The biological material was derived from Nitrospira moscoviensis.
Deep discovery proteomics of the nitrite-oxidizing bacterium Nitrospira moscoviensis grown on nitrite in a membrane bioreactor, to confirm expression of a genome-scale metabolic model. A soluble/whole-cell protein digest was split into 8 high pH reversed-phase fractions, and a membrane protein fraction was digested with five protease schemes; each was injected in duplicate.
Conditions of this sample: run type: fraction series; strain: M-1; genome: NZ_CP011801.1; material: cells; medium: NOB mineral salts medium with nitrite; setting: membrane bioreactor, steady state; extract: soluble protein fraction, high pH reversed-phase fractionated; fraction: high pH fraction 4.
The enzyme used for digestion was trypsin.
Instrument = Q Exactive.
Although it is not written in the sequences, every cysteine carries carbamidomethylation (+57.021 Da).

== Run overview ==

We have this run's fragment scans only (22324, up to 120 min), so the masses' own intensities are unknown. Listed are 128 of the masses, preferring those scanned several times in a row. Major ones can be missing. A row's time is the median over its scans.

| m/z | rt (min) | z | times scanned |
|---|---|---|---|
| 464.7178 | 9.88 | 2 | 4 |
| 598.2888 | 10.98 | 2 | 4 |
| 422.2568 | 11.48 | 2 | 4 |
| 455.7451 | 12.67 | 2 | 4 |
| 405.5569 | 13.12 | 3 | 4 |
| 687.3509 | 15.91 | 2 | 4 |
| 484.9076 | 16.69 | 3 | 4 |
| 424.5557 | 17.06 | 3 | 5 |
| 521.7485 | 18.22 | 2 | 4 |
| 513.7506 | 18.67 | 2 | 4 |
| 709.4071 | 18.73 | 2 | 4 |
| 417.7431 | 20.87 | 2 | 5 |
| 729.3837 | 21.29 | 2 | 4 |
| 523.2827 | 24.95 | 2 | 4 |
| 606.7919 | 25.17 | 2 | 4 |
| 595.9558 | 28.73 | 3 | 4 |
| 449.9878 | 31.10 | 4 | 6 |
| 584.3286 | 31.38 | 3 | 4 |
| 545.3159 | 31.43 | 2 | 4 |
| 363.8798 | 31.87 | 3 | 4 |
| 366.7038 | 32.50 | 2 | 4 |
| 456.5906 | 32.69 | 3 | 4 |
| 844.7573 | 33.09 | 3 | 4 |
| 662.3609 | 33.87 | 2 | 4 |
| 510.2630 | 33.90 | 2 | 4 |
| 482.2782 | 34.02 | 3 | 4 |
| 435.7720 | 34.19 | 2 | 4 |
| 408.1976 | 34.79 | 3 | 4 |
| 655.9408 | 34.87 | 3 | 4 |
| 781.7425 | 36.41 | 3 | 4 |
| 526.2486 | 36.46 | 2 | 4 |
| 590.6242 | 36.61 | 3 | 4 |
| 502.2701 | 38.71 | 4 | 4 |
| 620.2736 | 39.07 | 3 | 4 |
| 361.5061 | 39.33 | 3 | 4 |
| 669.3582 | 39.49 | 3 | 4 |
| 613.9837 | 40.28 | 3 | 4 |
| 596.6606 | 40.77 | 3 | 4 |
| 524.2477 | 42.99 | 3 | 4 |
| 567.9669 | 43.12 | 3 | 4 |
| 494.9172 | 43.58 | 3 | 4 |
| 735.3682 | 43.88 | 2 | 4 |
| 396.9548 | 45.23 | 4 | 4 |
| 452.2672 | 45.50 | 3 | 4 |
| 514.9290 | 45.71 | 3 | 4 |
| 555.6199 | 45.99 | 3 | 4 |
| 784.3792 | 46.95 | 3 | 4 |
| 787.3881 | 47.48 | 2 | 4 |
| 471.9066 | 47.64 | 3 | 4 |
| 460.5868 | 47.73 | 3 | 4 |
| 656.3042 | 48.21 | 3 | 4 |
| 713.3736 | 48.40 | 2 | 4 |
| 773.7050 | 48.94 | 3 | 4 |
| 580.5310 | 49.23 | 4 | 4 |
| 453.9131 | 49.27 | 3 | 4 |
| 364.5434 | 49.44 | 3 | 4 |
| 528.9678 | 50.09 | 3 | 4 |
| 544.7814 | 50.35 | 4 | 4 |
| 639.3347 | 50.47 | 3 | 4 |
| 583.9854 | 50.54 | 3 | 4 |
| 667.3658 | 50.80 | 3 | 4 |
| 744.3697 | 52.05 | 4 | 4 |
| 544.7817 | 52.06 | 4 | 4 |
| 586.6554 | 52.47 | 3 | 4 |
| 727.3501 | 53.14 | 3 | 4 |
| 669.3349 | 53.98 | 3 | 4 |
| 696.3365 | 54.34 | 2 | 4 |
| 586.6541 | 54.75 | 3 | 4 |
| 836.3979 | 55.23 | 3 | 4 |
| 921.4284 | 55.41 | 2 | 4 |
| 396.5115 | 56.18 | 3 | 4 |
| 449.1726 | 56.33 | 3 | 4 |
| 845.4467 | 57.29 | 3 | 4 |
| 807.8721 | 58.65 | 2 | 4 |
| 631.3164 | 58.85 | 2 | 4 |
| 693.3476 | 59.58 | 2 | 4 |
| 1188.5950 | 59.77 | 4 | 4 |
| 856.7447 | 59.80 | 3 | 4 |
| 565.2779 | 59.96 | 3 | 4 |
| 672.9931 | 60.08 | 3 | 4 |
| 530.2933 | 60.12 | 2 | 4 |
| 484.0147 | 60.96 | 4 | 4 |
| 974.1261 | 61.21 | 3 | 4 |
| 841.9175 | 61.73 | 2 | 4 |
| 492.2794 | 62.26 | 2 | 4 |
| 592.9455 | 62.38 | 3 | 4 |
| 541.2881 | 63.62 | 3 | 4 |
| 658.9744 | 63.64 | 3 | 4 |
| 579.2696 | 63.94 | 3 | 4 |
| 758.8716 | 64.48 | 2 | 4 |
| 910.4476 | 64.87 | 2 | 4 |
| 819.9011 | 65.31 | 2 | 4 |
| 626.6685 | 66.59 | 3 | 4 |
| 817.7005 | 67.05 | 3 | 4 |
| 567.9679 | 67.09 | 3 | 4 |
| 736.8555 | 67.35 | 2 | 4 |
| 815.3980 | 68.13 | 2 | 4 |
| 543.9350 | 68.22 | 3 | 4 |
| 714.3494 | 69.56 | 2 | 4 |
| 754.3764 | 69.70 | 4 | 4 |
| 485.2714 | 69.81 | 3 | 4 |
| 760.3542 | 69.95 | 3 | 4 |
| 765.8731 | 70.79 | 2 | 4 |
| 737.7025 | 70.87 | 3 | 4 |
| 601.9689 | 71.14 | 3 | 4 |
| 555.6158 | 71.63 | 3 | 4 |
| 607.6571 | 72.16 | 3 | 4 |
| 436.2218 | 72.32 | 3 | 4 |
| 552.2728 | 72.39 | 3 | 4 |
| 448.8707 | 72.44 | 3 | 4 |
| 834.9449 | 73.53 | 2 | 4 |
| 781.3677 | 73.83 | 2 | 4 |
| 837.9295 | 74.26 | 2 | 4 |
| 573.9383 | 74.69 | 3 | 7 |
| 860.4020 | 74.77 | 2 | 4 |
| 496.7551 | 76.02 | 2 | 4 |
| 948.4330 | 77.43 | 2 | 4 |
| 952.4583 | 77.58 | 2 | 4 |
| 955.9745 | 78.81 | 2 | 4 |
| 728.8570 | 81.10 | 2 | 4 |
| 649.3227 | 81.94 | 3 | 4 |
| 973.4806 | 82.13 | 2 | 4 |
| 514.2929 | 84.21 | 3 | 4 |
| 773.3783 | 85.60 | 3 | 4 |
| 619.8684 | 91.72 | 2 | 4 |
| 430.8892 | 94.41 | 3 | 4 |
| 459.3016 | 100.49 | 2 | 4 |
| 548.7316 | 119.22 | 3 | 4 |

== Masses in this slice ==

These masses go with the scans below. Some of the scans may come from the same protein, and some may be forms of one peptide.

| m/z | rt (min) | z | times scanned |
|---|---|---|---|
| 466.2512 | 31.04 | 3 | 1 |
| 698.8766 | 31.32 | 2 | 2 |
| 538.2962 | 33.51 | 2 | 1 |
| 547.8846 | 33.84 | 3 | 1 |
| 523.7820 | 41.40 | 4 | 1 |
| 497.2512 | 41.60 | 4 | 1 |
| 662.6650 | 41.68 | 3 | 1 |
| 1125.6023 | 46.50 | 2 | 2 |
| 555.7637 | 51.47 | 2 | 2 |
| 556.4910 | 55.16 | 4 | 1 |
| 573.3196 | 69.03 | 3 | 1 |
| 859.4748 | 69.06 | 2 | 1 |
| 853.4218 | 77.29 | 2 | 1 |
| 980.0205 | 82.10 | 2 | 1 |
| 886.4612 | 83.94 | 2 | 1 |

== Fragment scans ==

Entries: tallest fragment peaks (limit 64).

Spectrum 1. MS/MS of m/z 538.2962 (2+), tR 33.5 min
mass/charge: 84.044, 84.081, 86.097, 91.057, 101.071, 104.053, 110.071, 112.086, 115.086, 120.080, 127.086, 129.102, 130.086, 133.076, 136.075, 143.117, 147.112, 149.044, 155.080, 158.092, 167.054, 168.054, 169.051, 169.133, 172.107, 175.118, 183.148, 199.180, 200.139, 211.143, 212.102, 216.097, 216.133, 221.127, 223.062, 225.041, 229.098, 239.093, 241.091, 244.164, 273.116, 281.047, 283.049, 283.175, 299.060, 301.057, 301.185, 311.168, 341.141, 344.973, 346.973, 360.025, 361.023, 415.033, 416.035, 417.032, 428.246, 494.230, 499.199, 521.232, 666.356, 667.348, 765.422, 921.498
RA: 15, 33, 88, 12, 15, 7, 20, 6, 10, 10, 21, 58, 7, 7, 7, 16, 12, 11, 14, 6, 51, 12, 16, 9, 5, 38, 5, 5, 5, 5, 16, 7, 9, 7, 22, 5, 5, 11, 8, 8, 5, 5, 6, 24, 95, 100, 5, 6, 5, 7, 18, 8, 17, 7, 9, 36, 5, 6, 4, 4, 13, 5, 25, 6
Likeliest peptide: GPGVVYIQSR
Match confidence: almost certain
Not ruled out: none
From: TIGR00266 family protein (NITMOv2_4561, A0A0K2GJ25)
Marked peaks: 84.044 -> immonium Q-NH3, 86.097 -> immonium L/I, 101.071 -> immonium Q, 112.086 -> immonium R-NH3, 127.086 -> a2+, 136.075 -> immonium Y, 155.080 -> b2+, 158.092 -> y1-NH3+, 175.118 -> y1+, 212.102 -> b3+, 283.175 -> a4+, 311.168 -> b4+, 666.356 -> y5+, 765.422 -> y6+

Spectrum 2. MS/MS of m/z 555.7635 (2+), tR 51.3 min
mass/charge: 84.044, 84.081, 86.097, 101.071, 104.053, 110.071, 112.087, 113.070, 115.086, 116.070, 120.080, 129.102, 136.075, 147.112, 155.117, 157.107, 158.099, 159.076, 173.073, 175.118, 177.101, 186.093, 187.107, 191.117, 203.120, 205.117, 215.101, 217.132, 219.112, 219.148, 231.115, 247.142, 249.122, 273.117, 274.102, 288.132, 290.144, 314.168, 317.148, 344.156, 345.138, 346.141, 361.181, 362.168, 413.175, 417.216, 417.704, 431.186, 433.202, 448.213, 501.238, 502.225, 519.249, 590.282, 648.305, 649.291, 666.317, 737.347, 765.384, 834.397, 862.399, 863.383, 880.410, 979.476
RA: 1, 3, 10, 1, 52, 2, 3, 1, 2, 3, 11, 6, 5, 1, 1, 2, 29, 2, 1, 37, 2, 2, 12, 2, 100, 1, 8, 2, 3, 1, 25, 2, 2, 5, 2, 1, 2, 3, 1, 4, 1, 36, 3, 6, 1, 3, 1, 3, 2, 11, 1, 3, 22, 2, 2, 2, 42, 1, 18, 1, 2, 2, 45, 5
Likeliest peptide: MVDVFASADR
Match confidence: almost certain
Not ruled out: none
From: Uncharacterized protein (NITMOv2_4221, A0A0K2GI29)
Marked peaks: 104.053 -> immonium M, 112.087 -> immonium R-NH3, 120.080 -> immonium F, 157.107 -> y1-H2O+, 159.076 -> internal AS, 175.118 -> y1+, 187.107 -> internal VD-CO, 191.117 -> internal FA-CO, 203.120 -> a2+, 215.101 -> internal VD, 219.112 -> internal FA, 219.148 -> internal VF-CO, 231.115 -> b2+, 247.142 -> internal VF, 273.117 -> y2-NH3+, 274.102 -> internal SAD, 290.144 -> y2+, 314.168 -> internal VDV, 344.156 -> y3-NH3+, 345.138 -> internal ASAD, 346.141 -> b3+, 361.181 -> y3+, 362.168 -> internal DVF, 431.186 -> y4-NH3+, 433.202 -> internal DVFA, 448.213 -> y4+, 501.238 -> y5-H2O+, 502.225 -> y5-NH3+, 519.249 -> y5+, 648.305 -> y6-H2O+, 649.291 -> y6-NH3+, 666.317 -> y6+, 765.384 -> y7+, 862.399 -> y8-H2O+, 863.383 -> y8-NH3+, 880.410 -> y8+, 979.476 -> y9+

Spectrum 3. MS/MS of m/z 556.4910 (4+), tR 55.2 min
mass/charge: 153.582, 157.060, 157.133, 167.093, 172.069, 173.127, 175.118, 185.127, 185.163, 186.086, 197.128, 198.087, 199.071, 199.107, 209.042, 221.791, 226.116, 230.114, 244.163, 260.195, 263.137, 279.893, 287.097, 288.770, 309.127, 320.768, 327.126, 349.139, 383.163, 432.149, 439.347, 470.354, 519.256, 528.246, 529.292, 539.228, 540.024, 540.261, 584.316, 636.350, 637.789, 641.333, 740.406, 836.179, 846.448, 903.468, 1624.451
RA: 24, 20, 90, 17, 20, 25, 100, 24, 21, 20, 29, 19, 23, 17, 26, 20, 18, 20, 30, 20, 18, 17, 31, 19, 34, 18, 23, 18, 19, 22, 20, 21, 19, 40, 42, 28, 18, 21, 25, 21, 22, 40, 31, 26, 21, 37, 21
Likeliest peptide: none found

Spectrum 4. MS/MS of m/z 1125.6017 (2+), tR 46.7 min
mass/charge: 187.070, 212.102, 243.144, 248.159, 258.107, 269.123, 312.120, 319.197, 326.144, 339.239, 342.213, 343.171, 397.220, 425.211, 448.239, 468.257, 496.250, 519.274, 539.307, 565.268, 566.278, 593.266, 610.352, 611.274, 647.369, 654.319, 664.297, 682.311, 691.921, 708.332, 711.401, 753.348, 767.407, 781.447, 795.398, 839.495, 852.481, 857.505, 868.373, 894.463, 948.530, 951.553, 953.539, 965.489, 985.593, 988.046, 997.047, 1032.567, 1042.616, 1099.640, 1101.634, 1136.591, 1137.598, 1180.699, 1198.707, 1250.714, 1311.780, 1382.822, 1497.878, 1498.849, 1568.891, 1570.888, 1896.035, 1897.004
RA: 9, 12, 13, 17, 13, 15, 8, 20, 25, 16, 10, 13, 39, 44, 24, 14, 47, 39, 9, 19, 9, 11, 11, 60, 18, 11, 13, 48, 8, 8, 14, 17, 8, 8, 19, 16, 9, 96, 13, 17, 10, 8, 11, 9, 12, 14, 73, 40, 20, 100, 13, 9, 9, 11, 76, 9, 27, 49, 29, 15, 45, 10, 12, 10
Likeliest peptide: unidentified

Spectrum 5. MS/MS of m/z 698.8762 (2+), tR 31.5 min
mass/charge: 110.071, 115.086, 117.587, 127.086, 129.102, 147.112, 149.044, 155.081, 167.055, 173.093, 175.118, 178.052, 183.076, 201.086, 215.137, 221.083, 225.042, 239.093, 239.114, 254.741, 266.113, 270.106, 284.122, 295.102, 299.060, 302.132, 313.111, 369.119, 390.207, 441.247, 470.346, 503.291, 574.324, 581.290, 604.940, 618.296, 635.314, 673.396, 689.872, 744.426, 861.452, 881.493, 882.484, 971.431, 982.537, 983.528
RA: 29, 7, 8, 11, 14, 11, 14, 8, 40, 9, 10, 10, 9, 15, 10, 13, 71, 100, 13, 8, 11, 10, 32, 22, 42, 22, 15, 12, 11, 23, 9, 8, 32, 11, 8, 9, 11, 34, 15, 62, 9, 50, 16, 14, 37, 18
Likeliest peptide: EATLTHAVALQSR
Match confidence: almost certain
Not ruled out: none
From: PIN domain-containing protein (NITMOv2_4423, A0A0K2GIK8)
Marked peaks: 110.071 -> immonium H, 173.093 -> a2+, 175.118 -> y1+, 183.076 -> b2-H2O+, 201.086 -> b2+, 215.137 -> internal TL, 239.114 -> internal TH, 284.122 -> b3-H2O+, 302.132 -> b3+, 390.207 -> y3+, 441.247 -> y8++, 503.291 -> y4+, 574.324 -> y5+, 635.314 -> b6-H2O+, 673.396 -> y6+, 689.872 -> parent-H2O++, 744.426 -> y7+, 881.493 -> y8+, 982.537 -> y9+

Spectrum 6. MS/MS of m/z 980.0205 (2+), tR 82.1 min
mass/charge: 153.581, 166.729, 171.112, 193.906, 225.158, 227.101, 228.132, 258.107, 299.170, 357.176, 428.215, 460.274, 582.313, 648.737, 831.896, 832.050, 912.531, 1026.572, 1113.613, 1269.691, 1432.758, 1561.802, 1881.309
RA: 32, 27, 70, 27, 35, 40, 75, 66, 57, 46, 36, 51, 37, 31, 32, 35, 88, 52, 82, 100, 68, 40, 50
Likeliest peptide: VAVQEYGVSNPELLEALK
Match confidence: highly likely
Not ruled out: none
From: Putative Uroporphyrinogen III synthase HemD (NITMOv2_4528, A0A0K2GJX4)
Marked peaks: 171.112 -> b2+, 227.101 -> internal PE, 228.132 -> internal VQ, 258.107 -> internal QE, 299.170 -> internal AVQ, 357.176 -> internal VQE, 428.215 -> internal AVQE, 460.274 -> y4+, 582.313 -> internal PELLE, 912.531 -> y8+, 1026.572 -> y9+, 1113.613 -> y10+, 1269.691 -> y12+, 1432.758 -> y13+, 1561.802 -> y14+

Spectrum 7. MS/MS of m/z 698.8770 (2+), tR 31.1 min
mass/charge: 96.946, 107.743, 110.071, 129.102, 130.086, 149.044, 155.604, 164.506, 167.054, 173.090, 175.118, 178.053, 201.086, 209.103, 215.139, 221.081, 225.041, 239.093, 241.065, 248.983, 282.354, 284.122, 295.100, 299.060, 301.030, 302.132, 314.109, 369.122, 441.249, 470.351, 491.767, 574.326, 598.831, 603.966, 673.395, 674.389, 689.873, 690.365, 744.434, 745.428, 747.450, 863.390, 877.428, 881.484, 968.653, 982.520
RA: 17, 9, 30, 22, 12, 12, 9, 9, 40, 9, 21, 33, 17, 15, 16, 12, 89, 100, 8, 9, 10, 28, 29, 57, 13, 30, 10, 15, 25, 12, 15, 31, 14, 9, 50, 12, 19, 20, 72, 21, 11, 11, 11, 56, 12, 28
The same precursor as scan 5 and at about the same time. Shared peaks include scan 5's b3+, y1+, y5+, y6+, y7+, y8+, y8++ and y9+.
Likeliest peptide: EATLTHAVALQSR
Match confidence: almost certain
Not ruled out: none
From: PIN domain-containing protein (NITMOv2_4423, A0A0K2GIK8)
Marked peaks: 110.071 -> immonium H, 173.090 -> a2+, 175.118 -> y1+, 201.086 -> b2+, 284.122 -> b3-H2O+, 302.132 -> b3+, 441.249 -> y8++, 491.767 -> y9++, 574.326 -> y5+, 598.831 -> y11++, 673.395 -> y6+, 689.873 -> parent-H2O++, 690.365 -> parent-NH3++, 744.434 -> y7+, 881.484 -> y8+, 982.520 -> y9+

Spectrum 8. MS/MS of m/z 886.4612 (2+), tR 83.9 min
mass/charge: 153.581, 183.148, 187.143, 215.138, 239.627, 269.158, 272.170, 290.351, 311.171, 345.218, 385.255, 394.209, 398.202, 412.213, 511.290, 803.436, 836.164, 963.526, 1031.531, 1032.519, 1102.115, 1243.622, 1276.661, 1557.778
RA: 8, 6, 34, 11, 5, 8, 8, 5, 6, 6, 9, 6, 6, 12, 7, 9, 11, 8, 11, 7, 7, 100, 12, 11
Likeliest peptide: TIGGTVPDEVAAFEIPR
Match confidence: highly likely
Not ruled out: none
From: Lipopolysaccharide core biosynthesis glycosyltransferase WaaE (waaE, A0A0K2GH34)
Marked peaks: 187.143 -> a2+, 215.138 -> b2+, 272.170 -> y2+, 311.171 -> b4-H2O+, 385.255 -> y3+, 412.213 -> b5-H2O+, 511.290 -> b6-H2O+, 803.436 -> y7+, 1243.622 -> y11+, 1557.778 -> y15+

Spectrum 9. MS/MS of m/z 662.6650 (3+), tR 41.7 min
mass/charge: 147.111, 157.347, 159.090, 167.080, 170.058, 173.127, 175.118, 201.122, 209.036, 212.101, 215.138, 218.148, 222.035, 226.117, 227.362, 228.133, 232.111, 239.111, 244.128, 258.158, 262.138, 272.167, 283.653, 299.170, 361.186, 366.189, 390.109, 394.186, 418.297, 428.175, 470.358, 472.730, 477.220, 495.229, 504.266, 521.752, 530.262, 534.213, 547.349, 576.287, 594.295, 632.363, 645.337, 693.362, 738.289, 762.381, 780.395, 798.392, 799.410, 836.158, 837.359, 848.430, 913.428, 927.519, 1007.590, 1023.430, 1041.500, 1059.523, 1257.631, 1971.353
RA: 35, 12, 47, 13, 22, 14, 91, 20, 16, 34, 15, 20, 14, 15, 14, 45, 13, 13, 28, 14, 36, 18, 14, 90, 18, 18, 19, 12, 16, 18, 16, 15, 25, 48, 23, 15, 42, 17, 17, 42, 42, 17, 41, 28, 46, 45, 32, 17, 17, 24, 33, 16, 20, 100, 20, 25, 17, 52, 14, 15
Likeliest peptide: AANHTVVSFPNTDKLEDK
Match confidence: almost certain
Not ruled out: none
From: Protein PilH (pilH, A0A0K2GBL7)
Marked peaks: 147.111 -> y1+, 239.111 -> b3-H2O+, 244.128 -> y2-H2O+, 262.138 -> y2+, 366.189 -> a4+, 394.186 -> b4+, 428.175 -> internal PNTD, 472.730 -> y8-H2O++, 477.220 -> b5-H2O+, 495.229 -> b5+, 504.266 -> y4+, 521.752 -> y9-NH3++, 530.262 -> y9++, 576.287 -> b6-H2O+, 594.295 -> b6+, 632.363 -> y5+, 693.362 -> b7+, 762.381 -> b8-H2O+, 780.395 -> b8+, 848.430 -> y7+, 1041.500 -> y9-H2O+, 1059.523 -> y9+

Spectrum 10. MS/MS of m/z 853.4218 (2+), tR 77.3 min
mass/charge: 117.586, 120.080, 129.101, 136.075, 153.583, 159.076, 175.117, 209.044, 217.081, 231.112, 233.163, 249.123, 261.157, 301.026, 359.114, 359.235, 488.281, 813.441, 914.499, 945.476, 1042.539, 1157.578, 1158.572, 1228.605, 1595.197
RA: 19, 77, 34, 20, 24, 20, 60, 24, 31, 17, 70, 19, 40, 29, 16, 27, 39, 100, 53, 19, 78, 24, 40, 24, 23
Likeliest peptide: LFTDADGATPIDELAR isolated at M+1
Match confidence: almost certain
Not ruled out: none
From: dolichyl-phosphate beta-glucosyltransferase (NITMOv2_3681, A0A0K2GGI2)
Marked peaks: 120.080 -> immonium F, 175.117 -> y1+, 217.081 -> internal TD, 231.112 -> internal FT-H2O, 233.163 -> a2+, 249.123 -> internal FT, 261.157 -> b2+, 359.114 -> internal DADG, 359.235 -> y3+, 488.281 -> y4+, 813.441 -> y7+, 914.499 -> y8+, 1042.539 -> y10+, 1157.578 -> y11+, 1158.572 -> y11+ M+1, 1228.605 -> y12+

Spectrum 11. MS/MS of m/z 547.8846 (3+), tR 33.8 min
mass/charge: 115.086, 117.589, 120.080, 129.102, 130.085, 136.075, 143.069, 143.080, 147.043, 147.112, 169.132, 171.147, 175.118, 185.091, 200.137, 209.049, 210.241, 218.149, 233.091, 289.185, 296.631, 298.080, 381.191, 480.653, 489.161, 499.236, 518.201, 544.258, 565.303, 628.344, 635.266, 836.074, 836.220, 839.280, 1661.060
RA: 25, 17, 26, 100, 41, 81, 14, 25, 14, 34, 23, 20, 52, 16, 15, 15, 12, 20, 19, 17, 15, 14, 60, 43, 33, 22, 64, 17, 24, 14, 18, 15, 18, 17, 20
Likeliest peptide: not identified

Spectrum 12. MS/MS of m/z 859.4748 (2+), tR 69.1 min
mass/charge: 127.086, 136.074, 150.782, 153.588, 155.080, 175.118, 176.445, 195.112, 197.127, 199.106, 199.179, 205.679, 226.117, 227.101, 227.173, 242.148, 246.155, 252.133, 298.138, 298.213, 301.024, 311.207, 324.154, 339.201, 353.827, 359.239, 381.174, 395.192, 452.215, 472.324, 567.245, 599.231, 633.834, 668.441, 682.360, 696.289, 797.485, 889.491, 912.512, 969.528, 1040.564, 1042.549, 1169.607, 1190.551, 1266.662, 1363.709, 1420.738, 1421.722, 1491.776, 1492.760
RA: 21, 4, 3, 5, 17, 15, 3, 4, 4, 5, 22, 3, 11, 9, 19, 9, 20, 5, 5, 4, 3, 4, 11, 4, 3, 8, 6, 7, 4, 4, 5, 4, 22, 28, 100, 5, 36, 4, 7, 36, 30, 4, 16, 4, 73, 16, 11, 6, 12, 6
Likeliest peptide: LLAGPPEAGDEPVLIAR
Match confidence: almost certain
Not ruled out: none
From: Tetraacyldisaccharide 4'-kinase (lpxK, A0A0K2GG44)
Marked peaks: 127.086 -> internal GP-CO, 155.080 -> internal GP, 175.118 -> y1+, 195.112 -> internal PP, 197.127 -> internal PV, 199.106 -> internal PE-CO, 199.179 -> a2+, 226.117 -> internal AGP, 227.101 -> internal PE, 227.173 -> b2+, 242.148 -> internal LAG, 246.155 -> y2+, 252.133 -> internal GPP, 298.138 -> internal PEA, 298.213 -> b3+, 324.154 -> internal PPE, 339.201 -> internal LAGP, 359.239 -> y3+, 381.174 -> internal GPPE, 395.192 -> internal PPEA, 452.215 -> internal PPEAG, 472.324 -> y4+, 599.231 -> internal PEAGDE, 633.834 -> y12++, 668.441 -> y6+, 682.360 -> y13++, 797.485 -> y7+, 912.512 -> y8+, 969.528 -> y9+, 1040.564 -> y10+, 1169.607 -> y11+, 1266.662 -> y12+, 1363.709 -> y13+, 1420.738 -> y14+, 1491.776 -> y15+

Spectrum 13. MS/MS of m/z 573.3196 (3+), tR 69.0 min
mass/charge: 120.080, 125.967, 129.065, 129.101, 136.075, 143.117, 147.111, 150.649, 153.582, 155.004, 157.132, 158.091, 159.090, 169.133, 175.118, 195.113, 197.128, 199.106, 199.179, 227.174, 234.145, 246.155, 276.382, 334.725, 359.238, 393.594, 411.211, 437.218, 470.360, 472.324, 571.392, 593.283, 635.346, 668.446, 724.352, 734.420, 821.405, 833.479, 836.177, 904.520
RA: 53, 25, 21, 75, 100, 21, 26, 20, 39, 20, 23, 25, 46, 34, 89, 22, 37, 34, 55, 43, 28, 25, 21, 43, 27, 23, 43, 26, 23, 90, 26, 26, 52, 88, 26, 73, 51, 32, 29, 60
The same neutral mass as scan 12, at another charge and at about the same time. Recurring here: that scan's b2+, y1+, y2+, y3+, y4+ and y6+.
Likeliest peptide: LLAGPPEAGDEPVLIAR
Match confidence: highly likely
Not ruled out: none
From: Tetraacyldisaccharide 4'-kinase (lpxK, A0A0K2GG44)
Marked peaks: 158.091 -> y1-NH3+, 175.118 -> y1+, 199.179 -> a2+, 227.174 -> b2+, 246.155 -> y2+, 334.725 -> y6++, 359.238 -> y3+, 472.324 -> y4+, 571.392 -> y5+, 668.446 -> y6+

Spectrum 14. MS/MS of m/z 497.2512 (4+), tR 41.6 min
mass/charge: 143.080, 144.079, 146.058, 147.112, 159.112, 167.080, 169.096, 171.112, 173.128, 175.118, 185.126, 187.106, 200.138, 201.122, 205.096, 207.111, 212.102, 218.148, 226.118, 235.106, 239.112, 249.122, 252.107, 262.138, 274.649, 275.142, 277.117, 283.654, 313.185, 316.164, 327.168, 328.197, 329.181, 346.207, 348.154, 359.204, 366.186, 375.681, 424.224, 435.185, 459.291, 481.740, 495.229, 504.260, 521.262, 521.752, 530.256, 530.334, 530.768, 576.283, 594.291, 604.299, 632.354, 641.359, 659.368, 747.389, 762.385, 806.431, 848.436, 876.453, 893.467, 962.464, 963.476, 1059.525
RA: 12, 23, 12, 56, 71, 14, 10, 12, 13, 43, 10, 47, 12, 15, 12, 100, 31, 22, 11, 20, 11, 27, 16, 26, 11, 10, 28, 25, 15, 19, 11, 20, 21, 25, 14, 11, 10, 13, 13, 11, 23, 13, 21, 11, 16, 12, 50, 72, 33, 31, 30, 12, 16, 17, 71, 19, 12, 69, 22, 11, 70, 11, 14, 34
The same neutral mass as scan 9, in a different charge state and at about the same time. Recurring here: scan 9's b6+, y1+, y2+, y4+, y5+, y7+, y9+ and y9++.
Likeliest peptide: AANHTVVSFPNTDKLEDK
Match confidence: almost certain
Not ruled out: none
From: Protein PilH (pilH, A0A0K2GBL7)
Marked peaks: 143.080 -> b2+, 147.112 -> y1+, 239.112 -> b3-H2O+, 262.138 -> y2+, 481.740 -> y8++, 495.229 -> b5+, 504.260 -> y4+, 521.262 -> y9-H2O++, 521.752 -> y9-NH3++, 530.256 -> y9++, 576.283 -> b6-H2O+, 594.291 -> b6+, 632.354 -> y5+, 747.389 -> y6+, 762.385 -> b8-H2O+, 848.436 -> y7+, 962.464 -> y8+, 1059.525 -> y9+
Apparently also in the isolation window: VSFEALQAK (2+, m/z 496.77): 187.106 -> b2+, 218.148 -> y2+, 346.207 -> y3+, 459.291 -> y4+, 659.368 -> y6+, 806.431 -> y7+, 893.467 -> y8+

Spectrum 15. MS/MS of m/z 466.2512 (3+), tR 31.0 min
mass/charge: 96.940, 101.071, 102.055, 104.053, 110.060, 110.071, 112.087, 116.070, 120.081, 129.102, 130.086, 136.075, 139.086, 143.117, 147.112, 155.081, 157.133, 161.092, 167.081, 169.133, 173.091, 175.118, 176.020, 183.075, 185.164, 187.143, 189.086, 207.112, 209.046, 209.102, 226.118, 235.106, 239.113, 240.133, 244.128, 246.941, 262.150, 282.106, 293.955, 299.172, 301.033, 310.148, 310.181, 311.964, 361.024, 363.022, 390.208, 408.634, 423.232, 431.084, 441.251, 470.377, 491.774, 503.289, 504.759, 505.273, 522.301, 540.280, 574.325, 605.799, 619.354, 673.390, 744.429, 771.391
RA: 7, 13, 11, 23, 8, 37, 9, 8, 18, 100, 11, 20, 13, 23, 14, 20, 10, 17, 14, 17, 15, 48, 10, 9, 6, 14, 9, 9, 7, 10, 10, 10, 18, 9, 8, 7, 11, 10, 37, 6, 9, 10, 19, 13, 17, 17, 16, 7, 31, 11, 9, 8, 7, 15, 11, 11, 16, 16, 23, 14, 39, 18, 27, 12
The same neutral mass as scan 5, at another charge and at about the same time. The peaks in common include that scan's y1+, y3+, y4+, y5+, y6+, y7+ and y8++.
Likeliest peptide: EATLTHAVALQSR
Match confidence: highly likely
Not ruled out: none
From: PIN domain-containing protein (NITMOv2_4423, A0A0K2GIK8)
Marked peaks: 101.071 -> immonium Q, 102.055 -> a1+, 110.071 -> immonium H, 112.087 -> immonium R-NH3, 173.091 -> a2+, 175.118 -> y1+, 183.075 -> b2-H2O+, 262.150 -> y2+, 310.148 -> internal THA, 390.208 -> y3+, 423.232 -> internal LTHA, 441.251 -> y8++, 491.774 -> y9++, 503.289 -> y4+, 574.325 -> y5+, 673.390 -> y6+, 744.429 -> y7+

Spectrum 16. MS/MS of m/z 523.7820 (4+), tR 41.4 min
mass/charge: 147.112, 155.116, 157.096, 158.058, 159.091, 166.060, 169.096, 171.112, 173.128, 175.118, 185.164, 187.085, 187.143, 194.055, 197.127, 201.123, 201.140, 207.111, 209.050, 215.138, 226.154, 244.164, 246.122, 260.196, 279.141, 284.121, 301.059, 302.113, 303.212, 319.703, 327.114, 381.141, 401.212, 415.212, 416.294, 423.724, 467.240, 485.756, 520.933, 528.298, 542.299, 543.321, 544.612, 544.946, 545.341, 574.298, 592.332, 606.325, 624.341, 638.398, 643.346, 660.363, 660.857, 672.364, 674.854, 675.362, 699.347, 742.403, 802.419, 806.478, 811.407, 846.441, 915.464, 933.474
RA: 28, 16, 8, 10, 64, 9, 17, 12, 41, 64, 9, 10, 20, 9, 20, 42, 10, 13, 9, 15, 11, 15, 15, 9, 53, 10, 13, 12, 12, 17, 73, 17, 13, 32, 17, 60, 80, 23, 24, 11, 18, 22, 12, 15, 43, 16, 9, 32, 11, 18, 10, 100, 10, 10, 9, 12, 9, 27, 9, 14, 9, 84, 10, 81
Likeliest peptide: no confident match

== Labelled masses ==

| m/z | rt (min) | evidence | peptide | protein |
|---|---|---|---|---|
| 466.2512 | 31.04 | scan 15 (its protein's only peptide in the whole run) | EATLTHAVALQSR | PIN domain-containing protein (A0A0K2GIK8) (rests on one peptide) |
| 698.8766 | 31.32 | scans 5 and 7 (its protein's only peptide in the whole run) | EATLTHAVALQSR | PIN domain-containing protein (A0A0K2GIK8) (rests on one peptide) |
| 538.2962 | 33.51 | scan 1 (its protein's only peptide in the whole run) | GPGVVYIQSR | TIGR00266 family protein (A0A0K2GJ25) (rests on one peptide) |
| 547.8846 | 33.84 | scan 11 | no label | - |
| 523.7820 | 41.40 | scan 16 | no label | - |
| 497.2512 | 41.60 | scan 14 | AANHTVVSFPNTDKLEDK | pilH |
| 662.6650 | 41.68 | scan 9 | AANHTVVSFPNTDKLEDK | pilH |
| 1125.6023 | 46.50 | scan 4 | no label | - |
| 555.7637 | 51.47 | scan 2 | MVDVFASADR | Uncharacterized protein (A0A0K2GI29) |
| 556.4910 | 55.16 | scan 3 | no label | - |
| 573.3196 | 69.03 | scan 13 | LLAGPPEAGDEPVLIAR | lpxK |
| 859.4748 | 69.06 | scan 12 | LLAGPPEAGDEPVLIAR | lpxK |
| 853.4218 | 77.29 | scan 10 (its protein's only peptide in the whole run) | LFTDADGATPIDELAR isolated at M+1 | dolichyl-phosphate beta-glucosyltransferase (A0A0K2GGI2) (rests on one peptide) |
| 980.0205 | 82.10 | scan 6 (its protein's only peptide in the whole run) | VAVQEYGVSNPELLEALK | Putative Uroporphyrinogen III synthase HemD (A0A0K2GJX4) (rests on one peptide) |
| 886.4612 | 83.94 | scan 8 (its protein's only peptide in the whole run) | TIGGTVPDEVAAFEIPR | waaE (rests on one peptide) |